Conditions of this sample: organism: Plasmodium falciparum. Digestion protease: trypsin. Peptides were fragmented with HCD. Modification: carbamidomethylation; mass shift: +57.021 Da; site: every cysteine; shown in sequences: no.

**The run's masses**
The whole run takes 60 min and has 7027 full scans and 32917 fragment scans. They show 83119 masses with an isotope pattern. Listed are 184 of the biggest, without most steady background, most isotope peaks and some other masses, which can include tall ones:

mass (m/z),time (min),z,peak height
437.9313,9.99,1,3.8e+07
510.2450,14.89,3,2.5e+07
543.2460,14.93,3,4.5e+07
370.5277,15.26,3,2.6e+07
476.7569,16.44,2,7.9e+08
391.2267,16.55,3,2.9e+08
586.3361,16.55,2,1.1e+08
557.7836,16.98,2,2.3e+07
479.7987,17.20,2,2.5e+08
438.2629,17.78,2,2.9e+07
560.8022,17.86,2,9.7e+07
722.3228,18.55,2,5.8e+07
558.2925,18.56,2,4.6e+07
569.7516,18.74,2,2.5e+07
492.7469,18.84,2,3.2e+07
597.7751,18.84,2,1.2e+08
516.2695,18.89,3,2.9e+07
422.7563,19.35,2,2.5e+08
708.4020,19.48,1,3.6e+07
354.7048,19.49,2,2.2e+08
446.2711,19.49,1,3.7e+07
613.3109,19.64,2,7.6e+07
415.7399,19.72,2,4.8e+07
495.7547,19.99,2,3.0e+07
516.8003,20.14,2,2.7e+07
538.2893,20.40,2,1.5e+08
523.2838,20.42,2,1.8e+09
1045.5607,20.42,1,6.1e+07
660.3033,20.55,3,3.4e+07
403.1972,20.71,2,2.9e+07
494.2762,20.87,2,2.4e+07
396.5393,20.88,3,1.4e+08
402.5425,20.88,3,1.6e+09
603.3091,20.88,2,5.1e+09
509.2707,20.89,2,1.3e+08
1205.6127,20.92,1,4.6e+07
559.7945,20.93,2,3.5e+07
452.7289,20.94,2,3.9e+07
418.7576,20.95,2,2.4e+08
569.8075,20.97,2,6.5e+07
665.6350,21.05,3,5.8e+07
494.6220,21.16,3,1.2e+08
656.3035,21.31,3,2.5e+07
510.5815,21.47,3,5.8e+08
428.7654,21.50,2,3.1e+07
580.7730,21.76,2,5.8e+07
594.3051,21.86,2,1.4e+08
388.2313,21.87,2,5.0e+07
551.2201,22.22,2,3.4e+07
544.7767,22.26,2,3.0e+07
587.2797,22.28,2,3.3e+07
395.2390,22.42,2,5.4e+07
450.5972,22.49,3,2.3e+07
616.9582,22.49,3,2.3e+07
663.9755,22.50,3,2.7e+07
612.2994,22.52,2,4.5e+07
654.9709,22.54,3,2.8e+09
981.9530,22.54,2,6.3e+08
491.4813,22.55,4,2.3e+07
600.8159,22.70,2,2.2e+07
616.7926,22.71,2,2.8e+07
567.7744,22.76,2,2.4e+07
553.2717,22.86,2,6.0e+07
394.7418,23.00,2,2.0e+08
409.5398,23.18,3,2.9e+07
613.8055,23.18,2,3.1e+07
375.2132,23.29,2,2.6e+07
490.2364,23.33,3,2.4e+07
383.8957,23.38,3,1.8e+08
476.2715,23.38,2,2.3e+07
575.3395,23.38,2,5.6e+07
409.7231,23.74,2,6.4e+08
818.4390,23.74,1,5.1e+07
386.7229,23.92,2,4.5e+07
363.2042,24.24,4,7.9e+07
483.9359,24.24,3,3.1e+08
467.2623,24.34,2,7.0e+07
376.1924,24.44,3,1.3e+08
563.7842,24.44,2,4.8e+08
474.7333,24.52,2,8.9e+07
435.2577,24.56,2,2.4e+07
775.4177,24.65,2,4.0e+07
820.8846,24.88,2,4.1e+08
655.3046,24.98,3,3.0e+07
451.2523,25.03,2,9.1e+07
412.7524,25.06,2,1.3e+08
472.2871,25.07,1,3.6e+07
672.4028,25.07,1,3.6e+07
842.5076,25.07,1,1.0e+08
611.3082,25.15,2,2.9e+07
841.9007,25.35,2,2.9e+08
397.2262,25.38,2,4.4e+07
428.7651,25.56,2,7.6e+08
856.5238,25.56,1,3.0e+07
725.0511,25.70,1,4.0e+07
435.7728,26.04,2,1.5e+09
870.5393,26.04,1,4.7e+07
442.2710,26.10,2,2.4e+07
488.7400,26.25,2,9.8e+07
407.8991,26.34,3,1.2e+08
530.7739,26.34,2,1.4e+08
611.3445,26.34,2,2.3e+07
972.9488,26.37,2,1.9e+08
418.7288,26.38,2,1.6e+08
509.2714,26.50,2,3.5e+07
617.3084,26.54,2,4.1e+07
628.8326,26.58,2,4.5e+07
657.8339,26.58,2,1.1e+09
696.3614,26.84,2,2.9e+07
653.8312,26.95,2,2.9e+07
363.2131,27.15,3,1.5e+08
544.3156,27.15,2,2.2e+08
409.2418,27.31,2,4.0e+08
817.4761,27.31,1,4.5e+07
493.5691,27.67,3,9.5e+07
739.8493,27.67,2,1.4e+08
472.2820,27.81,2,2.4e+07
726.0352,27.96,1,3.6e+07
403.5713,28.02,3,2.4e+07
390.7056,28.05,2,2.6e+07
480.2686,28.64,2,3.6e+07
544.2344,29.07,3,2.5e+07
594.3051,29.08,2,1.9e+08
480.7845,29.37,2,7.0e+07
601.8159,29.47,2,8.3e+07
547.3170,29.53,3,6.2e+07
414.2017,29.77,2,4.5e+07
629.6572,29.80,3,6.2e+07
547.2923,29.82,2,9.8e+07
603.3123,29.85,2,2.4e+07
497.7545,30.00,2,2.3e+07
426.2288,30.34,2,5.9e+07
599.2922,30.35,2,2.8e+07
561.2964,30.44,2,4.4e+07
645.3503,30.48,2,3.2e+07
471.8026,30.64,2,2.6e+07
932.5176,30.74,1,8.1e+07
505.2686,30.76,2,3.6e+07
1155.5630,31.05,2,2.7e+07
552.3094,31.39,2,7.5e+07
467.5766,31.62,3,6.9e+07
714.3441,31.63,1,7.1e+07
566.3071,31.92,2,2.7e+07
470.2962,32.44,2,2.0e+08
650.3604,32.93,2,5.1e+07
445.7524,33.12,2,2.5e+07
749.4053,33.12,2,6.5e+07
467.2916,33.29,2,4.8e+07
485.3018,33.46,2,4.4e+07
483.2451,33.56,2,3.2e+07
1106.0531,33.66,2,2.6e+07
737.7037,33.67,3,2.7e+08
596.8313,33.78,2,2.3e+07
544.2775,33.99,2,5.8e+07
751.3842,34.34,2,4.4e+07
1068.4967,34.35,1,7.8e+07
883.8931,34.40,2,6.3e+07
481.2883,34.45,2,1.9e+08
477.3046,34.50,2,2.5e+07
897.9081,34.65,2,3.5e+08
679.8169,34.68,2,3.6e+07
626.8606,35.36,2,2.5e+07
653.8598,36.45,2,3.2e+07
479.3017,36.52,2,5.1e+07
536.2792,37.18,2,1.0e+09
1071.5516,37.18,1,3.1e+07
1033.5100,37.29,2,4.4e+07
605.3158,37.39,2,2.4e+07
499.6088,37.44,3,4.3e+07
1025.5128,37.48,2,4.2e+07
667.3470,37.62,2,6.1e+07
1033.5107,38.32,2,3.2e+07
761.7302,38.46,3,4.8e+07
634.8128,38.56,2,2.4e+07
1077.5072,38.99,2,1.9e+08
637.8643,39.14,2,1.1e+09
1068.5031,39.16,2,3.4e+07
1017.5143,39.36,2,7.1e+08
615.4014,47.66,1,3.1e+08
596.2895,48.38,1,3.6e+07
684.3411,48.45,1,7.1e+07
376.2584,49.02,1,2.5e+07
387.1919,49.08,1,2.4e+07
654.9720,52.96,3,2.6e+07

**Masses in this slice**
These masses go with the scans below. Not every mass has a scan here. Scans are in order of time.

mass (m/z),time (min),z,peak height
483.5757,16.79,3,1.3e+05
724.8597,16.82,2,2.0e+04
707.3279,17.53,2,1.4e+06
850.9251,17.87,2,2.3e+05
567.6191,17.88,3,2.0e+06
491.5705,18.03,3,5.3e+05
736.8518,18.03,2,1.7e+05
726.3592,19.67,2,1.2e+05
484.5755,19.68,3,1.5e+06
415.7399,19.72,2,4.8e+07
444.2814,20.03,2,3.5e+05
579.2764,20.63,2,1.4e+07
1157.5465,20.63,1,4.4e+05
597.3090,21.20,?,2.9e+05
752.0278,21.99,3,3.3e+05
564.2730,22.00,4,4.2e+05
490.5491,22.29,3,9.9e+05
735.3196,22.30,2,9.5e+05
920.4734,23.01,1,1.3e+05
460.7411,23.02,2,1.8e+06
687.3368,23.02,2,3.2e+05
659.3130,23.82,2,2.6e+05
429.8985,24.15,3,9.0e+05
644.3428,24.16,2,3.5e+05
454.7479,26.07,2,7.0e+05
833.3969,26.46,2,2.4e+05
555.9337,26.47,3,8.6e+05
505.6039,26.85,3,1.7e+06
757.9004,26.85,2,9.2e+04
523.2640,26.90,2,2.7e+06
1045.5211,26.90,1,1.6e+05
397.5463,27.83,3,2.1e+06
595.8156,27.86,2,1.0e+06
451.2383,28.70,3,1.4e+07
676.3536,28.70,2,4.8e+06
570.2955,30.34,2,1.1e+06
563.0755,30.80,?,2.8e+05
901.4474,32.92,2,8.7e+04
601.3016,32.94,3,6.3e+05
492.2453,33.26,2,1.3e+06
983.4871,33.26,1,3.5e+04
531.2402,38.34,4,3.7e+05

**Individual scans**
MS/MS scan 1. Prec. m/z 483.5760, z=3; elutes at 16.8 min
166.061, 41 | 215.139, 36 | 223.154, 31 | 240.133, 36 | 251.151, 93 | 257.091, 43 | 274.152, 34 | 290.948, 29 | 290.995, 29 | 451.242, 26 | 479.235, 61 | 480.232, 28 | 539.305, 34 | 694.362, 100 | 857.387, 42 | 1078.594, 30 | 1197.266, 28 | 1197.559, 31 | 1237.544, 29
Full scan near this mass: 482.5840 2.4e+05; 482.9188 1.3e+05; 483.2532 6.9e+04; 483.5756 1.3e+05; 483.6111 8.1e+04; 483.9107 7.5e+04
Best match: IHNNISDEEHIK (prob. 0.90)
Fragment assignments: a2 at 223.154, b2 at 251.151, a4 at 451.242, b4 at 479.235, y7 at 857.387

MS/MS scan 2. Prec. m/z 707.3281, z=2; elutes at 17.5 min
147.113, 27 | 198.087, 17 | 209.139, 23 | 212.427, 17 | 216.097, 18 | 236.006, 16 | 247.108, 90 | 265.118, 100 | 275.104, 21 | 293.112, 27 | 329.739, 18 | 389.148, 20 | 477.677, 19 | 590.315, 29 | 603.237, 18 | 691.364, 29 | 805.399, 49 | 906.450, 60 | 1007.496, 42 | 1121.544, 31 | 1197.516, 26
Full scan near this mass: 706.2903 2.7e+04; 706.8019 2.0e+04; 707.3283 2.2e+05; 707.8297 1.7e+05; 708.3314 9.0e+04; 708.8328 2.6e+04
Best match: EYNTTNTSDQLK (prob. 0.99)
Fragment assignments: y1 at 147.113, int. NT-H2O at 198.087, int. NT at 216.097, a2 at 265.118, b2-H2O at 275.104, b2 at 293.112, b3-H2O at 389.148, y5 at 590.315, y6 at 691.364, y7 at 805.399, y8 at 906.450, y9 at 1007.496, y10 at 1121.544

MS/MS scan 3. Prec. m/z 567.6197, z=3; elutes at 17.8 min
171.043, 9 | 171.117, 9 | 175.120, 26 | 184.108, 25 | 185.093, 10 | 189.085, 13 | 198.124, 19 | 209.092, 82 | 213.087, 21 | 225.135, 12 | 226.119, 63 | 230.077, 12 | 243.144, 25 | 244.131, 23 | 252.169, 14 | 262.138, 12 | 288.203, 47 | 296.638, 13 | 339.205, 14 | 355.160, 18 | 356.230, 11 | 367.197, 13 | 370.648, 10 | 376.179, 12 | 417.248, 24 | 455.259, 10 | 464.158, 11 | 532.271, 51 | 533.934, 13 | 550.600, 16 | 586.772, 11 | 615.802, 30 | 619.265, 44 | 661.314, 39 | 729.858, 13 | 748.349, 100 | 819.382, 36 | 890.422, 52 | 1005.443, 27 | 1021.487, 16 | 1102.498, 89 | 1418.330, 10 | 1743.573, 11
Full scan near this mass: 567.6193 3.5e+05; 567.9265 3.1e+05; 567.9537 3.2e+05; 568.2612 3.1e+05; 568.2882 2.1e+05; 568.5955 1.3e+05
Best match: NKIDKPDAASEDELR (prob. 0.99)
Fragment assignments: y1 at 175.120, int. PD-CO at 185.093, int. PD at 213.087, b2-H2O at 225.135, b2-NH3 at 226.119, b2 at 243.144, int. DK at 244.131, y2 at 288.203, b3-NH3 at 339.205, int. PDAA at 355.160, b3 at 356.230, y3 at 417.248, y4 at 532.271, y11++ at 615.802, y5 at 661.314, y13++ at 729.858, y6 at 748.349, y7 at 819.382, y8 at 890.422, y9 at 1005.443, y10 at 1102.498

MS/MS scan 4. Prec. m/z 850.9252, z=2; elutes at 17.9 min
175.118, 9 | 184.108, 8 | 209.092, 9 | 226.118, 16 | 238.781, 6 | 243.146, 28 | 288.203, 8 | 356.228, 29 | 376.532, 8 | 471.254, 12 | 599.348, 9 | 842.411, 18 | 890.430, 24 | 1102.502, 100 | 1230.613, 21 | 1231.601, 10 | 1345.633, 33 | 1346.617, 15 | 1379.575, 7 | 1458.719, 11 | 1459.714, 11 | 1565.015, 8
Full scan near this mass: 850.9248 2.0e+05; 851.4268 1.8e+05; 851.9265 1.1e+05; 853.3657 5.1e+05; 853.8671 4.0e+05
The same neutral mass as scan 3, in a different charge state and at about the same time. Shared peaks include scan 3's b2, b3, y1, y2, y8 and y10.
Best match: NKIDKPDAASEDELR (prob. 0.99)
Fragment assignments: y1 at 175.118, b2-NH3 at 226.118, b2 at 243.146, y2 at 288.203, b3 at 356.228, b4 at 471.254, b5 at 599.348, precursor-NH3++ at 842.411, y8 at 890.430, y10 at 1102.502, y11 at 1230.613, y12 at 1345.633, y13 at 1458.719, y13 iso1 at 1459.714

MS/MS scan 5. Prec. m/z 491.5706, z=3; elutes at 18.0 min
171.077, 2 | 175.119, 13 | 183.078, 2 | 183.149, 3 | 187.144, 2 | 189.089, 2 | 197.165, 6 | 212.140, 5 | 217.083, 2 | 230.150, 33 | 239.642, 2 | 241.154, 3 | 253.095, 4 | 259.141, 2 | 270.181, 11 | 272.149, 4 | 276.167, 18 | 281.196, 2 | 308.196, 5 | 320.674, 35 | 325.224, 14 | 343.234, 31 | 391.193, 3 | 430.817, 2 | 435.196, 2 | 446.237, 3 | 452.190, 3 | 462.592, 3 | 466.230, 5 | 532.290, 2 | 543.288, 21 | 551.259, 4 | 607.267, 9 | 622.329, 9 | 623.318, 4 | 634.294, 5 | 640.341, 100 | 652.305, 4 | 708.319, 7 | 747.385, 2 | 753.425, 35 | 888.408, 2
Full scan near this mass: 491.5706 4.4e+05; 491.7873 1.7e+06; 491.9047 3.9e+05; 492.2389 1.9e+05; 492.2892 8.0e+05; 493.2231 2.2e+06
Best match: AQHDVTLTDTDTR (prob. 0.99)
Fragment assignments: y1 at 175.119, b2-NH3 at 183.078, y2-NH3 at 259.141, y2 at 276.167, y3 at 391.193, b4 at 452.190, b5 at 551.259, y5 at 607.267, b6-H2O at 634.294, b6 at 652.305, y6 at 708.319, b7-H2O at 747.385
Another precursor seems to contribute: TKLPPGVDR/2 at m/z 491.79, with b2 at 230.150, b3 at 343.234, y4 at 446.237, y5 at 543.288, y6 at 640.341, y7 at 753.425

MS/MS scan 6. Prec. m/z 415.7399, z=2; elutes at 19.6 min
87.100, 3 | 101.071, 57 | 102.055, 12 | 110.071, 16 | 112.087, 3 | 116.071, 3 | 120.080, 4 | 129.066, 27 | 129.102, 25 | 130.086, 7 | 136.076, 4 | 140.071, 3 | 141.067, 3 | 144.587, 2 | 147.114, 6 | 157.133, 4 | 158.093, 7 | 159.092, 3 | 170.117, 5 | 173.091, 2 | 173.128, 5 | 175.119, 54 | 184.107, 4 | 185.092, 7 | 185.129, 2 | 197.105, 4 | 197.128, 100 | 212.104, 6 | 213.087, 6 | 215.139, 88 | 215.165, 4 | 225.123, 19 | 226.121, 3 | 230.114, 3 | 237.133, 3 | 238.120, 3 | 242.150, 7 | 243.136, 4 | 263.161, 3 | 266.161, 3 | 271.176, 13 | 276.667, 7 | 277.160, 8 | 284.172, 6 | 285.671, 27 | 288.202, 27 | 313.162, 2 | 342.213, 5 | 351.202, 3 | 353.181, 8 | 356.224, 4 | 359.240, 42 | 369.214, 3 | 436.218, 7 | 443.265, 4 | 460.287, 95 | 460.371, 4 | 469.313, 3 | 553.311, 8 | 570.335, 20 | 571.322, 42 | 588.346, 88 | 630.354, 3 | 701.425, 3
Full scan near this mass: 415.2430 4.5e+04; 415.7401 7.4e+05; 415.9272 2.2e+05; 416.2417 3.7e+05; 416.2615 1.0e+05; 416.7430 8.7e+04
Best match: EIQTAIR (prob. 0.80) / EIQTALR (prob. 0.15)
Leucine and isoleucine cannot be told apart here.
Fragment assignments for the leading candidate: imm. Q at 101.071, a1 at 102.055, imm. R-NH3 at 112.087, int. AI-CO at 157.133, y1-NH3 at 158.093, int. TA at 173.091, y1 at 175.119, int. AI at 185.129, int. QT-H2O at 212.104, a2 at 215.139, b2-H2O at 225.123, int. QT at 230.114, int. IQ at 242.150, b2 at 243.136, y2-NH3 at 271.176, y5-H2O++ at 285.671, y2 at 288.202, y3-NH3 at 342.213, b3-H2O at 353.181, y3 at 359.240, y4-NH3 at 443.265, y4 at 460.287, y5-H2O at 570.335, y5-NH3 at 571.322, y5 at 588.346, y6 at 701.425

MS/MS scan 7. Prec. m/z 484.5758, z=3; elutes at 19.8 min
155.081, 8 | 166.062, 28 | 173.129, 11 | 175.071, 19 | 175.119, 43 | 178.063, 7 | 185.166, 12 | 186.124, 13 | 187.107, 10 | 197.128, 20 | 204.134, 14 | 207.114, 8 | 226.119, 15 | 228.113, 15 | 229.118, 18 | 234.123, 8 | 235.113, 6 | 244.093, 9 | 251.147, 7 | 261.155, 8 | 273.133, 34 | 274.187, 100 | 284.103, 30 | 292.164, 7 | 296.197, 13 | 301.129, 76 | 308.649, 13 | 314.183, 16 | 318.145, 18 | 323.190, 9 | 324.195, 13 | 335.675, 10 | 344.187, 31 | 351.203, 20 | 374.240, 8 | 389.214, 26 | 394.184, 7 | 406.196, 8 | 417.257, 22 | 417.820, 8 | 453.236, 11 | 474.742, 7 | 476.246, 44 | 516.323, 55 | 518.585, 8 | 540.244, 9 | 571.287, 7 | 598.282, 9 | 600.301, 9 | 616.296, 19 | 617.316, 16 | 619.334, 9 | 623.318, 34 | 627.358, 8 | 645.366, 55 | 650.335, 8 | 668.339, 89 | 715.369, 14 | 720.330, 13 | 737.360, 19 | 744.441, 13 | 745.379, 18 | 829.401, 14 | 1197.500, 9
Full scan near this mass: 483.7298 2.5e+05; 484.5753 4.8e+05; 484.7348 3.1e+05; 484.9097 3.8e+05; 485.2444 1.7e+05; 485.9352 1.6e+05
Best match: KKEDDVNFSDVR (prob. 0.99)
Fragment assignments: y1 at 175.119, y2 at 274.187, b5++ at 308.649, y3 at 389.214, b7-H2O++ at 406.196, y4 at 476.246, b5-H2O at 598.282, b5 at 616.296, y5 at 623.318, b6 at 715.369, y6-NH3 at 720.330, y6 at 737.360, b7 at 829.401

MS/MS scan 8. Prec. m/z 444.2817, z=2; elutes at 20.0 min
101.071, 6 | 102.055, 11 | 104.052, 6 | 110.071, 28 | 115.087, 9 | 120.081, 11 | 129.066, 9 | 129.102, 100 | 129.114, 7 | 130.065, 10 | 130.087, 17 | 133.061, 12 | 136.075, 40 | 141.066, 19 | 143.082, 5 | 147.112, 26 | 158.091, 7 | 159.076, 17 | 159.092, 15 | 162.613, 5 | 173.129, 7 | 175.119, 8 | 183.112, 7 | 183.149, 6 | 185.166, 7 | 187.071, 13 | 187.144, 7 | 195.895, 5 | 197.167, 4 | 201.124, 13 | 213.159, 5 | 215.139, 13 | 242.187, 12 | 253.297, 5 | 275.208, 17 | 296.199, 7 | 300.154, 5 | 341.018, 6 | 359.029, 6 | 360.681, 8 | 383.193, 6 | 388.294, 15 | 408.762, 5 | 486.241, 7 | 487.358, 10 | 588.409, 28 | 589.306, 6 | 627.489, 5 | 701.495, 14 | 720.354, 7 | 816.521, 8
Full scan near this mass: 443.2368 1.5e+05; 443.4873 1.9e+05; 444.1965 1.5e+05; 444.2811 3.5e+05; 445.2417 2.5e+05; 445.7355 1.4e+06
Best match: ADLTVIKK (prob. 0.99)
Fragment assignments: y1-H2O at 129.102, y1-NH3 at 130.087, y1 at 147.112, a2 at 159.076, b2 at 187.071, y2 at 275.208, b3 at 300.154, b4-H2O at 383.193, y3 at 388.294, y7++ at 408.762, y4 at 487.358, y5 at 588.409, y6 at 701.495, y7 at 816.521

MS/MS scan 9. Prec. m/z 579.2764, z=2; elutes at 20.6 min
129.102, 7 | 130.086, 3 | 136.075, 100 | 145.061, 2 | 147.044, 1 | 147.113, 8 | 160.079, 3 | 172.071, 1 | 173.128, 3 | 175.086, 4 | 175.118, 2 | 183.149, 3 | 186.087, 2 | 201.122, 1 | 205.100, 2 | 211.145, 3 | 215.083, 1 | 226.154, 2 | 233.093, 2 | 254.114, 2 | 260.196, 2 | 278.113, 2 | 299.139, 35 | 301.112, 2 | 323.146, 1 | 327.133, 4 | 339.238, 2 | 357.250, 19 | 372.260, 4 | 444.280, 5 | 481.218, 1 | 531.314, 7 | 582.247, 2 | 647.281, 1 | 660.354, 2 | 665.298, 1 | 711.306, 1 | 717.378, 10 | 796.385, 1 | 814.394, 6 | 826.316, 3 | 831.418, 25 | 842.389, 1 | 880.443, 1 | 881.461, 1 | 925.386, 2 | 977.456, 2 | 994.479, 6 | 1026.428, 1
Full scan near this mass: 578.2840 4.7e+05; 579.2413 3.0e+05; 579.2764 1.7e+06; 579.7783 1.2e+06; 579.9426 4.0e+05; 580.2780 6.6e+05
Best match: YYNGESSPLK (prob. 0.99)
Fragment assignments: y1-H2O at 129.102, y1-NH3 at 130.086, imm. Y at 136.075, y1 at 147.113, int. NG at 172.071, int. PL-CO at 183.149, int. PL at 211.145, y2 at 260.196, int. YN at 278.113, a2 at 299.139, int. NGE at 301.112, b2 at 327.133, y3-H2O at 339.238, y3 at 357.250, y4 at 444.280, y5 at 531.314, y6 at 660.354, y7 at 717.378, y8-NH3 at 814.394, y8 at 831.418, y9-NH3 at 977.456, y9 at 994.479
Another precursor seems to contribute: MTVDEYEDR/2 at m/z 579.24, with y1 at 175.118, b2 at 233.093, y4 at 582.247, y6 at 826.316, y7 at 925.386, y8 at 1026.428

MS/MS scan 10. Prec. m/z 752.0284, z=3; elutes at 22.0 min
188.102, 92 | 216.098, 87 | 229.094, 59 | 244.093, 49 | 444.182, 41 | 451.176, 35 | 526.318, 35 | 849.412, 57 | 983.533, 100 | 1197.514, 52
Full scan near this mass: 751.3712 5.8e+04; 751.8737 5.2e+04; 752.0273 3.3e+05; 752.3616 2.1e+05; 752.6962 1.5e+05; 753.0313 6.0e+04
Best match: NTNNINEEDNITNLENHKK (prob. 0.90)
Fragment assignments: a2 at 188.102, b2 at 216.098, int. NN at 229.094, int. NE at 244.093, b4 at 444.182, y4 at 526.318, y14++ at 849.412, y8 at 983.533

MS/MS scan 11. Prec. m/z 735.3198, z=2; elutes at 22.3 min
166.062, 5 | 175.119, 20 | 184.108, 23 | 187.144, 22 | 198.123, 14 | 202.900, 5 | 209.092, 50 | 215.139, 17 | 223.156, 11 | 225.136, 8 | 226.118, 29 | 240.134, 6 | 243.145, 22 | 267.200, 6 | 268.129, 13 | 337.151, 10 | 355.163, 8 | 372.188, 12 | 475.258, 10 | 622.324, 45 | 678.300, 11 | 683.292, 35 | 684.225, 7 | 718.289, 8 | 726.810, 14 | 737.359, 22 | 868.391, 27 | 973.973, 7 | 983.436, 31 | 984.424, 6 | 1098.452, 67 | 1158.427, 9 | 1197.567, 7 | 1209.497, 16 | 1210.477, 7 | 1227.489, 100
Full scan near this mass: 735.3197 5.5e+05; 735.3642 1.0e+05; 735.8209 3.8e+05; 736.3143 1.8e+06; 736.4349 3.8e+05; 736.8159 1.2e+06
Best match: NKEDDMDFSNVR (prob. 0.99)
Fragment assignments: y1 at 175.119, b2-H2O at 225.136, b2-NH3 at 226.118, b2 at 243.145, b3-NH3 at 355.163, b3 at 372.188, y4 at 475.258, y5 at 622.324, y11++ at 678.300, precursor-NH3++ at 726.810, y6 at 737.359, y7 at 868.391, y8 at 983.436, y9 at 1098.452, y10-H2O at 1209.497, y10-NH3 at 1210.477, y10 at 1227.489

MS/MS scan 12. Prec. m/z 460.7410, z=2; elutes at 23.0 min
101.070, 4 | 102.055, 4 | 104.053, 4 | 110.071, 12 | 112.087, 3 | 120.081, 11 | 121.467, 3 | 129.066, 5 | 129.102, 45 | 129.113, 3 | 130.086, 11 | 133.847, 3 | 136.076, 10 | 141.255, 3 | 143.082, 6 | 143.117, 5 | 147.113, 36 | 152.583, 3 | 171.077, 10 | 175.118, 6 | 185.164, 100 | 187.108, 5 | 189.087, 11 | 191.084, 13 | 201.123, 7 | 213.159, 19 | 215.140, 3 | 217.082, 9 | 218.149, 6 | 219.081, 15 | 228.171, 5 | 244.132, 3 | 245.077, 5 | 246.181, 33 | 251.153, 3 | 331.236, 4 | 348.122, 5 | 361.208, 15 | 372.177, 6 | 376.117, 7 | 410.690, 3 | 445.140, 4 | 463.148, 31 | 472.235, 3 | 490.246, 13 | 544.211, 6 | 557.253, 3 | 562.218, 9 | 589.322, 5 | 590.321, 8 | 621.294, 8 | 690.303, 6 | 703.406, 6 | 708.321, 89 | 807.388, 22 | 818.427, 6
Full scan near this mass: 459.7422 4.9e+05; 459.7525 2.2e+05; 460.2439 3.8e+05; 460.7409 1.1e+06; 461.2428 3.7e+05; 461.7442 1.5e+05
Best match: IVSMEDVK (prob. 0.99)
Fragment assignments: imm. E at 102.055, imm. M at 104.053, y1-H2O at 129.102, y1-NH3 at 130.086, y1 at 147.113, a2 at 185.164, int. VS at 187.108, int. SM-CO at 191.084, b2 at 213.159, int. ED-CO at 217.082, int. SM at 219.081, y2-H2O at 228.171, int. ED at 245.077, y2 at 246.181, int. SME at 348.122, y3 at 361.208, int. MED at 376.117, int. SMED at 463.148, y4-H2O at 472.235, y4 at 490.246, y5 at 621.294, y6 at 708.321, y7 at 807.388

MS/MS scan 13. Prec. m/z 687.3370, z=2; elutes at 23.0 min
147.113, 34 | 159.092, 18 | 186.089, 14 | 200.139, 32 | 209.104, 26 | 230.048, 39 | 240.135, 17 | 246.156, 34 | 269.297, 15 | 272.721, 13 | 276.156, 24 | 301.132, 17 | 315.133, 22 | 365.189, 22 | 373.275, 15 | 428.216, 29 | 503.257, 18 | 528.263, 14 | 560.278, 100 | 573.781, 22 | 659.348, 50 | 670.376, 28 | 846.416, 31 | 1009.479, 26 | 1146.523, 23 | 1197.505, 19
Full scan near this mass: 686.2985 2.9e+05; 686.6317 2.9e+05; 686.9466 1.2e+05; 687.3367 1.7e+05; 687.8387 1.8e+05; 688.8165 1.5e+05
Best match: NIHYINDDIEK (prob. 0.99)
Fragment assignments: y1 at 147.113, a2 at 200.139, y2 at 276.156, b3 at 365.189, b4 at 528.263, y9++ at 573.781, y7 at 846.416, y8 at 1009.479, y9 at 1146.523

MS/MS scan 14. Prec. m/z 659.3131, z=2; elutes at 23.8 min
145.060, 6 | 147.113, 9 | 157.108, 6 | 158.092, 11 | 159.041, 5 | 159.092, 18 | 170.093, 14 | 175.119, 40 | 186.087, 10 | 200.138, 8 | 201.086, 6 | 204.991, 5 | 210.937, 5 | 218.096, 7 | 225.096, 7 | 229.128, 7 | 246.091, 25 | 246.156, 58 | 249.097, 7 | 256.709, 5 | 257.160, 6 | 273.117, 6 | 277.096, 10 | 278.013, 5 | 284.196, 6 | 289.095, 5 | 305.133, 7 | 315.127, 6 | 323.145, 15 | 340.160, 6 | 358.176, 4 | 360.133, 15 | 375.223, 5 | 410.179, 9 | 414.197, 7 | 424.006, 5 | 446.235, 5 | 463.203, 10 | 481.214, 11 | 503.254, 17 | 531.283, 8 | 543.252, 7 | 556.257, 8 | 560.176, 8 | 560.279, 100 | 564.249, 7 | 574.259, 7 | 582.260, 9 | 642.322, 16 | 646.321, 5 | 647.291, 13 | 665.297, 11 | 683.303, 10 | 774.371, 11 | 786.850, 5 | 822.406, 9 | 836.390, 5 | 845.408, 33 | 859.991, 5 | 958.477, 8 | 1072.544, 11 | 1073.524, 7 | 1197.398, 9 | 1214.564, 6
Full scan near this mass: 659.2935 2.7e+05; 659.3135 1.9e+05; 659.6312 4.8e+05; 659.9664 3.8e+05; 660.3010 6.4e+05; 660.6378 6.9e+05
Best match: NMNIAQDEINR (prob. 0.99)
Fragment assignments: y1-H2O at 157.108, y1-NH3 at 158.092, y1 at 175.119, a2 at 218.096, b2 at 246.091, int. AQD at 315.127, b3 at 360.133, y7-H2O++ at 414.197, y4 at 531.283, y5 at 646.321, y6 at 774.371, y7 at 845.408, y8 at 958.477, y9 at 1072.544

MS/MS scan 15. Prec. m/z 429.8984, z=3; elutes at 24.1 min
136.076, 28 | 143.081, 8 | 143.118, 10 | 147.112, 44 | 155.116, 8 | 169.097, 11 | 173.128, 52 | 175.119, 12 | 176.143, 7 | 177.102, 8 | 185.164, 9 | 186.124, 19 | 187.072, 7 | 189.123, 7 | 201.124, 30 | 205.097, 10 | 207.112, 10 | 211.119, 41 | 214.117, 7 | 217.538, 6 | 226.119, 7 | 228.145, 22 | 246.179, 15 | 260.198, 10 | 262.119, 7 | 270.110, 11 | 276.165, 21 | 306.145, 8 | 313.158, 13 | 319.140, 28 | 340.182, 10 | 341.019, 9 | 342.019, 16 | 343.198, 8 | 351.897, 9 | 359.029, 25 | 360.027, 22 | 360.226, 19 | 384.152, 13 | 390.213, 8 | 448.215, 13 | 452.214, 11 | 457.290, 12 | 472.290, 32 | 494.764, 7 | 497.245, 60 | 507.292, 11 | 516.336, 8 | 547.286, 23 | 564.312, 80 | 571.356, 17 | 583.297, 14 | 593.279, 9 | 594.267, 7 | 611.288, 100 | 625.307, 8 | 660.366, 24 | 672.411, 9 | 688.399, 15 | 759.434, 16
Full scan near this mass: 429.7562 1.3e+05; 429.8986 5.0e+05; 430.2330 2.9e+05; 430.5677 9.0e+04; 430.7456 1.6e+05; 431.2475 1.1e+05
Best match: ARPGDNIGFNVK (prob. 0.99)
Fragment assignments: y1 at 147.112, int. GF-CO at 177.102, int. NV-CO at 186.124, int. GF at 205.097, b2-NH3 at 211.119, int. NV at 214.117, b2 at 228.145, y2 at 246.179, int. FN at 262.119, int. PGD at 270.110, b6++ at 306.145, int. GFN at 319.140, y3-NH3 at 343.198, y3 at 360.226, int. PGDN at 384.152, b5 at 497.245, y4 at 507.292, y5-NH3 at 547.286, y5 at 564.312, a6 at 583.297, b6-H2O at 593.279, b6-NH3 at 594.267, b6 at 611.288, y6-NH3 at 660.366

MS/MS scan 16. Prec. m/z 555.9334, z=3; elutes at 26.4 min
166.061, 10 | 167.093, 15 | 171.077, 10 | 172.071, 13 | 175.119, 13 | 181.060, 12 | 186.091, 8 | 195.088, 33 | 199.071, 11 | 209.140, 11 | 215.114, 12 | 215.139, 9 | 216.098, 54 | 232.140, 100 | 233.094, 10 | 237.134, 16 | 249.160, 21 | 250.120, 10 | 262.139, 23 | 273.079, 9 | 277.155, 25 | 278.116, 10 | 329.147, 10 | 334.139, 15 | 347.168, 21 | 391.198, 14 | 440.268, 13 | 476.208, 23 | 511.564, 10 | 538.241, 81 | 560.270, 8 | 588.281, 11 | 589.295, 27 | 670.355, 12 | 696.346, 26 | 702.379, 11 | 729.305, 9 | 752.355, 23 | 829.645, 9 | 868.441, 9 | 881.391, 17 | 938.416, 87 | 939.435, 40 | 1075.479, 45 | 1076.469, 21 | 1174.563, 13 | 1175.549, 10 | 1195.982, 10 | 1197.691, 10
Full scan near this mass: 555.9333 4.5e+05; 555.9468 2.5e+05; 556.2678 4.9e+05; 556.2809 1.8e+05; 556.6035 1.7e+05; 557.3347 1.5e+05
Best match: TNYLVHGEYLEDGR (prob. 0.99)
Fragment assignments: int. HG-CO at 167.093, y1 at 175.119, int. HG at 195.088, b2-NH3 at 199.071, int. VH-CO at 209.140, y2-NH3 at 215.114, b2 at 216.098, y2 at 232.140, int. VH at 237.134, int. YL-CO at 249.160, int. NY-CO at 250.120, int. YL at 277.155, int. NY at 278.116, y3 at 347.168, int. NYL at 391.198, y4 at 476.208, y9++ at 538.241, y5 at 589.295, y6 at 752.355, y7 at 881.391, y8 at 938.416, y9 at 1075.479, y10 at 1174.563

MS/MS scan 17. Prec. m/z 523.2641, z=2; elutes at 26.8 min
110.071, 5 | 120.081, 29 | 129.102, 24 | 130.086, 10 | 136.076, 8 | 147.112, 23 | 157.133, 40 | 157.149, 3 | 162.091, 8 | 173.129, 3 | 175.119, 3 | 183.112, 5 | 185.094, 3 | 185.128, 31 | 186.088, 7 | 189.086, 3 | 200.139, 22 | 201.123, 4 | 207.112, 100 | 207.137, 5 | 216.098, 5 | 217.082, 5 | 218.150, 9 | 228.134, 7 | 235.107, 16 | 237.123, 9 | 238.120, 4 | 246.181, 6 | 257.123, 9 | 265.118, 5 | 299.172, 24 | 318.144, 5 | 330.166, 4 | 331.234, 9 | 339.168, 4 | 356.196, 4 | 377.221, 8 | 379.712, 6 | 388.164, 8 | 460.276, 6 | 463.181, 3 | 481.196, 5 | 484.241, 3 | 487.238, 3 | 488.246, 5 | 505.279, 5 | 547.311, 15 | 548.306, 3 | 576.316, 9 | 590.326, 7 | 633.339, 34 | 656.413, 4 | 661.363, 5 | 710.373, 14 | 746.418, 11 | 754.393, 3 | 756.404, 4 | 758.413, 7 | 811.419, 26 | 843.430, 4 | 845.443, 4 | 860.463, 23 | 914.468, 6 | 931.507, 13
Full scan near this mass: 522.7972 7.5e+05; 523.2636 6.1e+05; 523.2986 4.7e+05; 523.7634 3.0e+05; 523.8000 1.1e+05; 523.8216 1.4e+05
Best match: SFTYSELAK (prob. 0.99)
Fragment assignments: imm. F at 120.081, y1-H2O at 129.102, y1-NH3 at 130.086, imm. Y at 136.076, y1 at 147.112, y2-H2O at 200.139, y2-NH3 at 201.123, a2 at 207.112, y2 at 218.150, b2 at 235.107, b3-H2O at 318.144, int. SEL at 330.166, y3 at 331.234, y4 at 460.276, int. TYSE at 481.196, y5 at 547.311, y6 at 710.373, y7 at 811.419
Another precursor seems to contribute: LANLGAQMVK/2 at m/z 522.80, with b2 at 185.128, y2 at 246.181, b3 at 299.172, y3 at 377.221, y4 at 505.279, y5 at 576.316, y6 at 633.339, y7 at 746.418, y8 at 860.463, y9 at 931.507

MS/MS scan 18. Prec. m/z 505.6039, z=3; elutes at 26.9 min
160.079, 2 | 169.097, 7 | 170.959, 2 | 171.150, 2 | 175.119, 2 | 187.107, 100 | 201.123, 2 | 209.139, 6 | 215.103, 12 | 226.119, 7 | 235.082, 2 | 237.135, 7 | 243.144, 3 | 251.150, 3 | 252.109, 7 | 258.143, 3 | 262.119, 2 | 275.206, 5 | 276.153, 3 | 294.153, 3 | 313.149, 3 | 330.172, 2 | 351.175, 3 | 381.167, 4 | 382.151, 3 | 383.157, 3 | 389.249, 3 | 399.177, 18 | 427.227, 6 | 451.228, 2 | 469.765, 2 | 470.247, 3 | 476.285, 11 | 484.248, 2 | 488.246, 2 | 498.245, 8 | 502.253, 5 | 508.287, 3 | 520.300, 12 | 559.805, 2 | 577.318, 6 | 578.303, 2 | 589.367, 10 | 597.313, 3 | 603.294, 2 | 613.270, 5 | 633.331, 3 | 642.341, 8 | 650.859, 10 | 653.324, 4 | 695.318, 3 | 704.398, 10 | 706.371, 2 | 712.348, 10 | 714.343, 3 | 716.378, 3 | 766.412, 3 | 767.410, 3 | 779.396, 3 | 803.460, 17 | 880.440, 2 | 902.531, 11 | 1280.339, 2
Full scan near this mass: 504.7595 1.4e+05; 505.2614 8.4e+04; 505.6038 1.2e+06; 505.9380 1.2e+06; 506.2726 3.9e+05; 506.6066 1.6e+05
Best match: DVFNHVVDISNKK (prob. 0.99)
Fragment assignments: a2 at 187.107, int. IS at 201.123, int. HV-CO at 209.139, b2 at 215.103, int. HV at 237.135, int. NK at 243.144, int. NH at 252.109, int. FN at 262.119, y2 at 275.206, int. NHV at 351.175, y3 at 389.249, int. FNH at 399.177, int. HVVD at 451.228, y4 at 476.285, int. VFNH at 498.245, y9++ at 520.300, y10++ at 577.318, y5 at 589.367, b5 at 613.270, y11-NH3++ at 642.341, y11++ at 650.859, b6-NH3 at 695.318, y6 at 704.398, b6 at 712.348, y7 at 803.460, y8 at 902.531

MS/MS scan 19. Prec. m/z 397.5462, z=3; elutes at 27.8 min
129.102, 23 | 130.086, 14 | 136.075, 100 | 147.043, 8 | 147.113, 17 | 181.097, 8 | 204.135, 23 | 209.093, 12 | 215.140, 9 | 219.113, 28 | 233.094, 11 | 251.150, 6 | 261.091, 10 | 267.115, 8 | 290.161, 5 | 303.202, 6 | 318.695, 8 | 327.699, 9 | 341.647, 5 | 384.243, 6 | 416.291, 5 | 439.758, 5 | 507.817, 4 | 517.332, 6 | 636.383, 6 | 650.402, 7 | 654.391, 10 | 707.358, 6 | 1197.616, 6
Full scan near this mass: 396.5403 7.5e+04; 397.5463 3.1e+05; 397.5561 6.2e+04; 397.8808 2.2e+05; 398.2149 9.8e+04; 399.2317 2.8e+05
Best match: YMEIHTLVGK (prob. 0.99)
Fragment assignments: y1-H2O at 129.102, y1-NH3 at 130.086, imm. Y at 136.075, y1 at 147.113, y2 at 204.135, int. TL at 215.140, int. ME-CO at 233.094, int. IH at 251.150, int. ME at 261.091, a2 at 267.115, y3 at 303.202, y6-H2O++ at 318.695, y6++ at 327.699, y7++ at 384.243, y4 at 416.291, y8-H2O++ at 439.758, y5 at 517.332, y6-H2O at 636.383, y6 at 654.391

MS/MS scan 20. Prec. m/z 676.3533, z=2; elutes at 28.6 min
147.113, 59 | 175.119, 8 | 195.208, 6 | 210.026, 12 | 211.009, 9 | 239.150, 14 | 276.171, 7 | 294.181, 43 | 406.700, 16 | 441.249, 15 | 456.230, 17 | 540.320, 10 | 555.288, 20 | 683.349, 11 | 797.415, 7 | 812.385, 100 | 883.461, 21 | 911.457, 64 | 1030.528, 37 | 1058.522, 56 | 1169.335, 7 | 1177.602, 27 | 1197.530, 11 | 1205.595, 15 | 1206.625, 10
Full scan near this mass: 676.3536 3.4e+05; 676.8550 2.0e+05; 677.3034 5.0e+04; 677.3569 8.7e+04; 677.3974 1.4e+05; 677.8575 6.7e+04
Best match: VRSPDGAEVFFK (prob. 0.99)
Fragment assignments: y1 at 147.113, b2-NH3 at 239.150, y2-H2O at 276.171, y2 at 294.181, b8++ at 406.700, y3 at 441.249, b9++ at 456.230, y4 at 540.320, b5 at 555.288, b7 at 683.349, y7 at 797.415, b8 at 812.385, a9 at 883.461, b9 at 911.457, a10 at 1030.528, b10 at 1058.522, a11 at 1177.602, b11 at 1205.595

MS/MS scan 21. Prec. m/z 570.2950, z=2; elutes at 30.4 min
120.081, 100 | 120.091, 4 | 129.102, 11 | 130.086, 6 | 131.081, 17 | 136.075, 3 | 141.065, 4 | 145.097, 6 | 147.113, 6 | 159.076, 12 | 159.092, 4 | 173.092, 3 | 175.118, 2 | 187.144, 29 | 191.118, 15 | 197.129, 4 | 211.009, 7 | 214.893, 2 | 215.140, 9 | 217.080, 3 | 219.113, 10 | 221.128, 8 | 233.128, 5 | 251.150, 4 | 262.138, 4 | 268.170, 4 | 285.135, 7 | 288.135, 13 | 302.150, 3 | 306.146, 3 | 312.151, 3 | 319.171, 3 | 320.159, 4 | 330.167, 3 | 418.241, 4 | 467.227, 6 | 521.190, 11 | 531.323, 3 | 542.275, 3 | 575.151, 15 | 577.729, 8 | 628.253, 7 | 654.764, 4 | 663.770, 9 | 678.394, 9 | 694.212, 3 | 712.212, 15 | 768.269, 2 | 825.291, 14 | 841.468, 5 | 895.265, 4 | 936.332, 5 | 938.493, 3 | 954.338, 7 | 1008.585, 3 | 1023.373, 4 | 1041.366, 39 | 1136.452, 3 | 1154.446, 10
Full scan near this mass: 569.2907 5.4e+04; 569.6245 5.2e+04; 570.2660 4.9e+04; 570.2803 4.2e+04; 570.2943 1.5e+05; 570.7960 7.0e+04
Best match: SNPYFIVGSR (prob. 0.99)
Fragment assignments: imm. F at 120.081, imm. Y at 136.075, y1 at 175.118, y3-NH3 at 302.150, y3 at 319.171, y4 at 418.241, y5 at 531.323, y6 at 678.394, y7 at 841.468, y8 at 938.493

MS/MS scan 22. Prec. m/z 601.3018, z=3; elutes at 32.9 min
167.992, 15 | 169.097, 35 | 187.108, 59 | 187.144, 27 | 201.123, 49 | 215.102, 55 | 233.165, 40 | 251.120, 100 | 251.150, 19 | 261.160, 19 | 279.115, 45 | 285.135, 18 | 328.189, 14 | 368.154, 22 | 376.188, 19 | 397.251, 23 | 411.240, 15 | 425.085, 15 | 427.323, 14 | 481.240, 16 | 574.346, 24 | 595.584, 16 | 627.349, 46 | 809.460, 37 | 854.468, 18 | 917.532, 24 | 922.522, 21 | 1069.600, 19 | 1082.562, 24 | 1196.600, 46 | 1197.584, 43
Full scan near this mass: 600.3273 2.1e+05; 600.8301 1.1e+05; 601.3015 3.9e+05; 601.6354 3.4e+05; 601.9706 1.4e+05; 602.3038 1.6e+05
Best match: VDIFMNNNNLTEHIK (prob. 0.99)
Fragment assignments: a2 at 187.108, b2 at 215.102, b3 at 328.189, int. TEH at 368.154, int. DIF at 376.188, y3 at 397.251, int. LTEH at 481.240, y5 at 627.349, y7 at 854.468, y9 at 1082.562, y10 at 1196.600

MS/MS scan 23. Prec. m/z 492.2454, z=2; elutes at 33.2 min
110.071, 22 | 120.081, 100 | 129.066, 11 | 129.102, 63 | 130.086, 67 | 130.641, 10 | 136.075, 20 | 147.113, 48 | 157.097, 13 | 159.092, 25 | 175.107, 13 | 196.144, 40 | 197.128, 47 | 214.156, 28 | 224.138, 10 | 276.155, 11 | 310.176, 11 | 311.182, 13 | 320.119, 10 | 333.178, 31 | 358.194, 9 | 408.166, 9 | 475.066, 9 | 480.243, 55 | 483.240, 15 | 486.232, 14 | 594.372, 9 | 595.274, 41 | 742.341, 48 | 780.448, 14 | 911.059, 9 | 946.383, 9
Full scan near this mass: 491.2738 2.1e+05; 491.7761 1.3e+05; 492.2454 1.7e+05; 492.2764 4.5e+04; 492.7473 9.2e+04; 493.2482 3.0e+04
Best match: QLFDFGEK (prob. 0.99)
Fragment assignments: imm. F at 120.081, y1-H2O at 129.102, y1-NH3 at 130.086, y1 at 147.113, a2 at 214.156, b2-H2O at 224.138, y2 at 276.155, y3 at 333.178, y4 at 480.243, precursor-H2O++ at 483.240, b4-H2O at 486.232, y5 at 595.274, y6 at 742.341

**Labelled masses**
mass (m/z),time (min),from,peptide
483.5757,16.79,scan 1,IHNNISDEEHIK
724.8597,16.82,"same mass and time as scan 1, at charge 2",IHNNISDEEHIK
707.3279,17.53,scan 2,EYNTTNTSDQLK
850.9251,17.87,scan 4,NKIDKPDAASEDELR
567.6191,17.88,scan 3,NKIDKPDAASEDELR
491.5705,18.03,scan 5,AQHDVTLTDTDTR
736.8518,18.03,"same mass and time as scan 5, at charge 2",AQHDVTLTDTDTR
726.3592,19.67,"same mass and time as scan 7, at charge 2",KKEDDVNFSDVR
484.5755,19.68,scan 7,KKEDDVNFSDVR
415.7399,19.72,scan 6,EIQTAIR (I or L uncertain)
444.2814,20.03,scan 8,ADLTVIKK
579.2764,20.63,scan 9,YYNGESSPLK
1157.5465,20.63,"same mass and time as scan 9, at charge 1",YYNGESSPLK
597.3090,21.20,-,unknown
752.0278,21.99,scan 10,NTNNINEEDNITNLENHKK
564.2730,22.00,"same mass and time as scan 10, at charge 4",NTNNINEEDNITNLENHKK
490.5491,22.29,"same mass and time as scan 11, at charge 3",NKEDDMDFSNVR
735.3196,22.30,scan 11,NKEDDMDFSNVR
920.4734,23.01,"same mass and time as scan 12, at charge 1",IVSMEDVK
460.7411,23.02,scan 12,IVSMEDVK
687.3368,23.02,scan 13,NIHYINDDIEK
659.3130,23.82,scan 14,NMNIAQDEINR
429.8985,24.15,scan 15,ARPGDNIGFNVK
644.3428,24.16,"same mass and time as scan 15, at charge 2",ARPGDNIGFNVK
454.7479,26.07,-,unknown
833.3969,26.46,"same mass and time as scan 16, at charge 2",TNYLVHGEYLEDGR
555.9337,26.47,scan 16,TNYLVHGEYLEDGR
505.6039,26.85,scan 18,DVFNHVVDISNKK
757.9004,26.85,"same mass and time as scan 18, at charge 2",DVFNHVVDISNKK
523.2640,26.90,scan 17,SFTYSELAK
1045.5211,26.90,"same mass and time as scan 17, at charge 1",SFTYSELAK
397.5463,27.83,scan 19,YMEIHTLVGK
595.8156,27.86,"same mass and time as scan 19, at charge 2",YMEIHTLVGK
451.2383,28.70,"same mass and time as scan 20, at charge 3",VRSPDGAEVFFK
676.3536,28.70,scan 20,VRSPDGAEVFFK
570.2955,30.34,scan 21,SNPYFIVGSR
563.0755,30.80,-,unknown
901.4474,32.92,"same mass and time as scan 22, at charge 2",VDIFMNNNNLTEHIK
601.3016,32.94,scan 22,VDIFMNNNNLTEHIK
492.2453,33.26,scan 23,QLFDFGEK
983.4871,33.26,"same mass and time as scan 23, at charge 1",QLFDFGEK
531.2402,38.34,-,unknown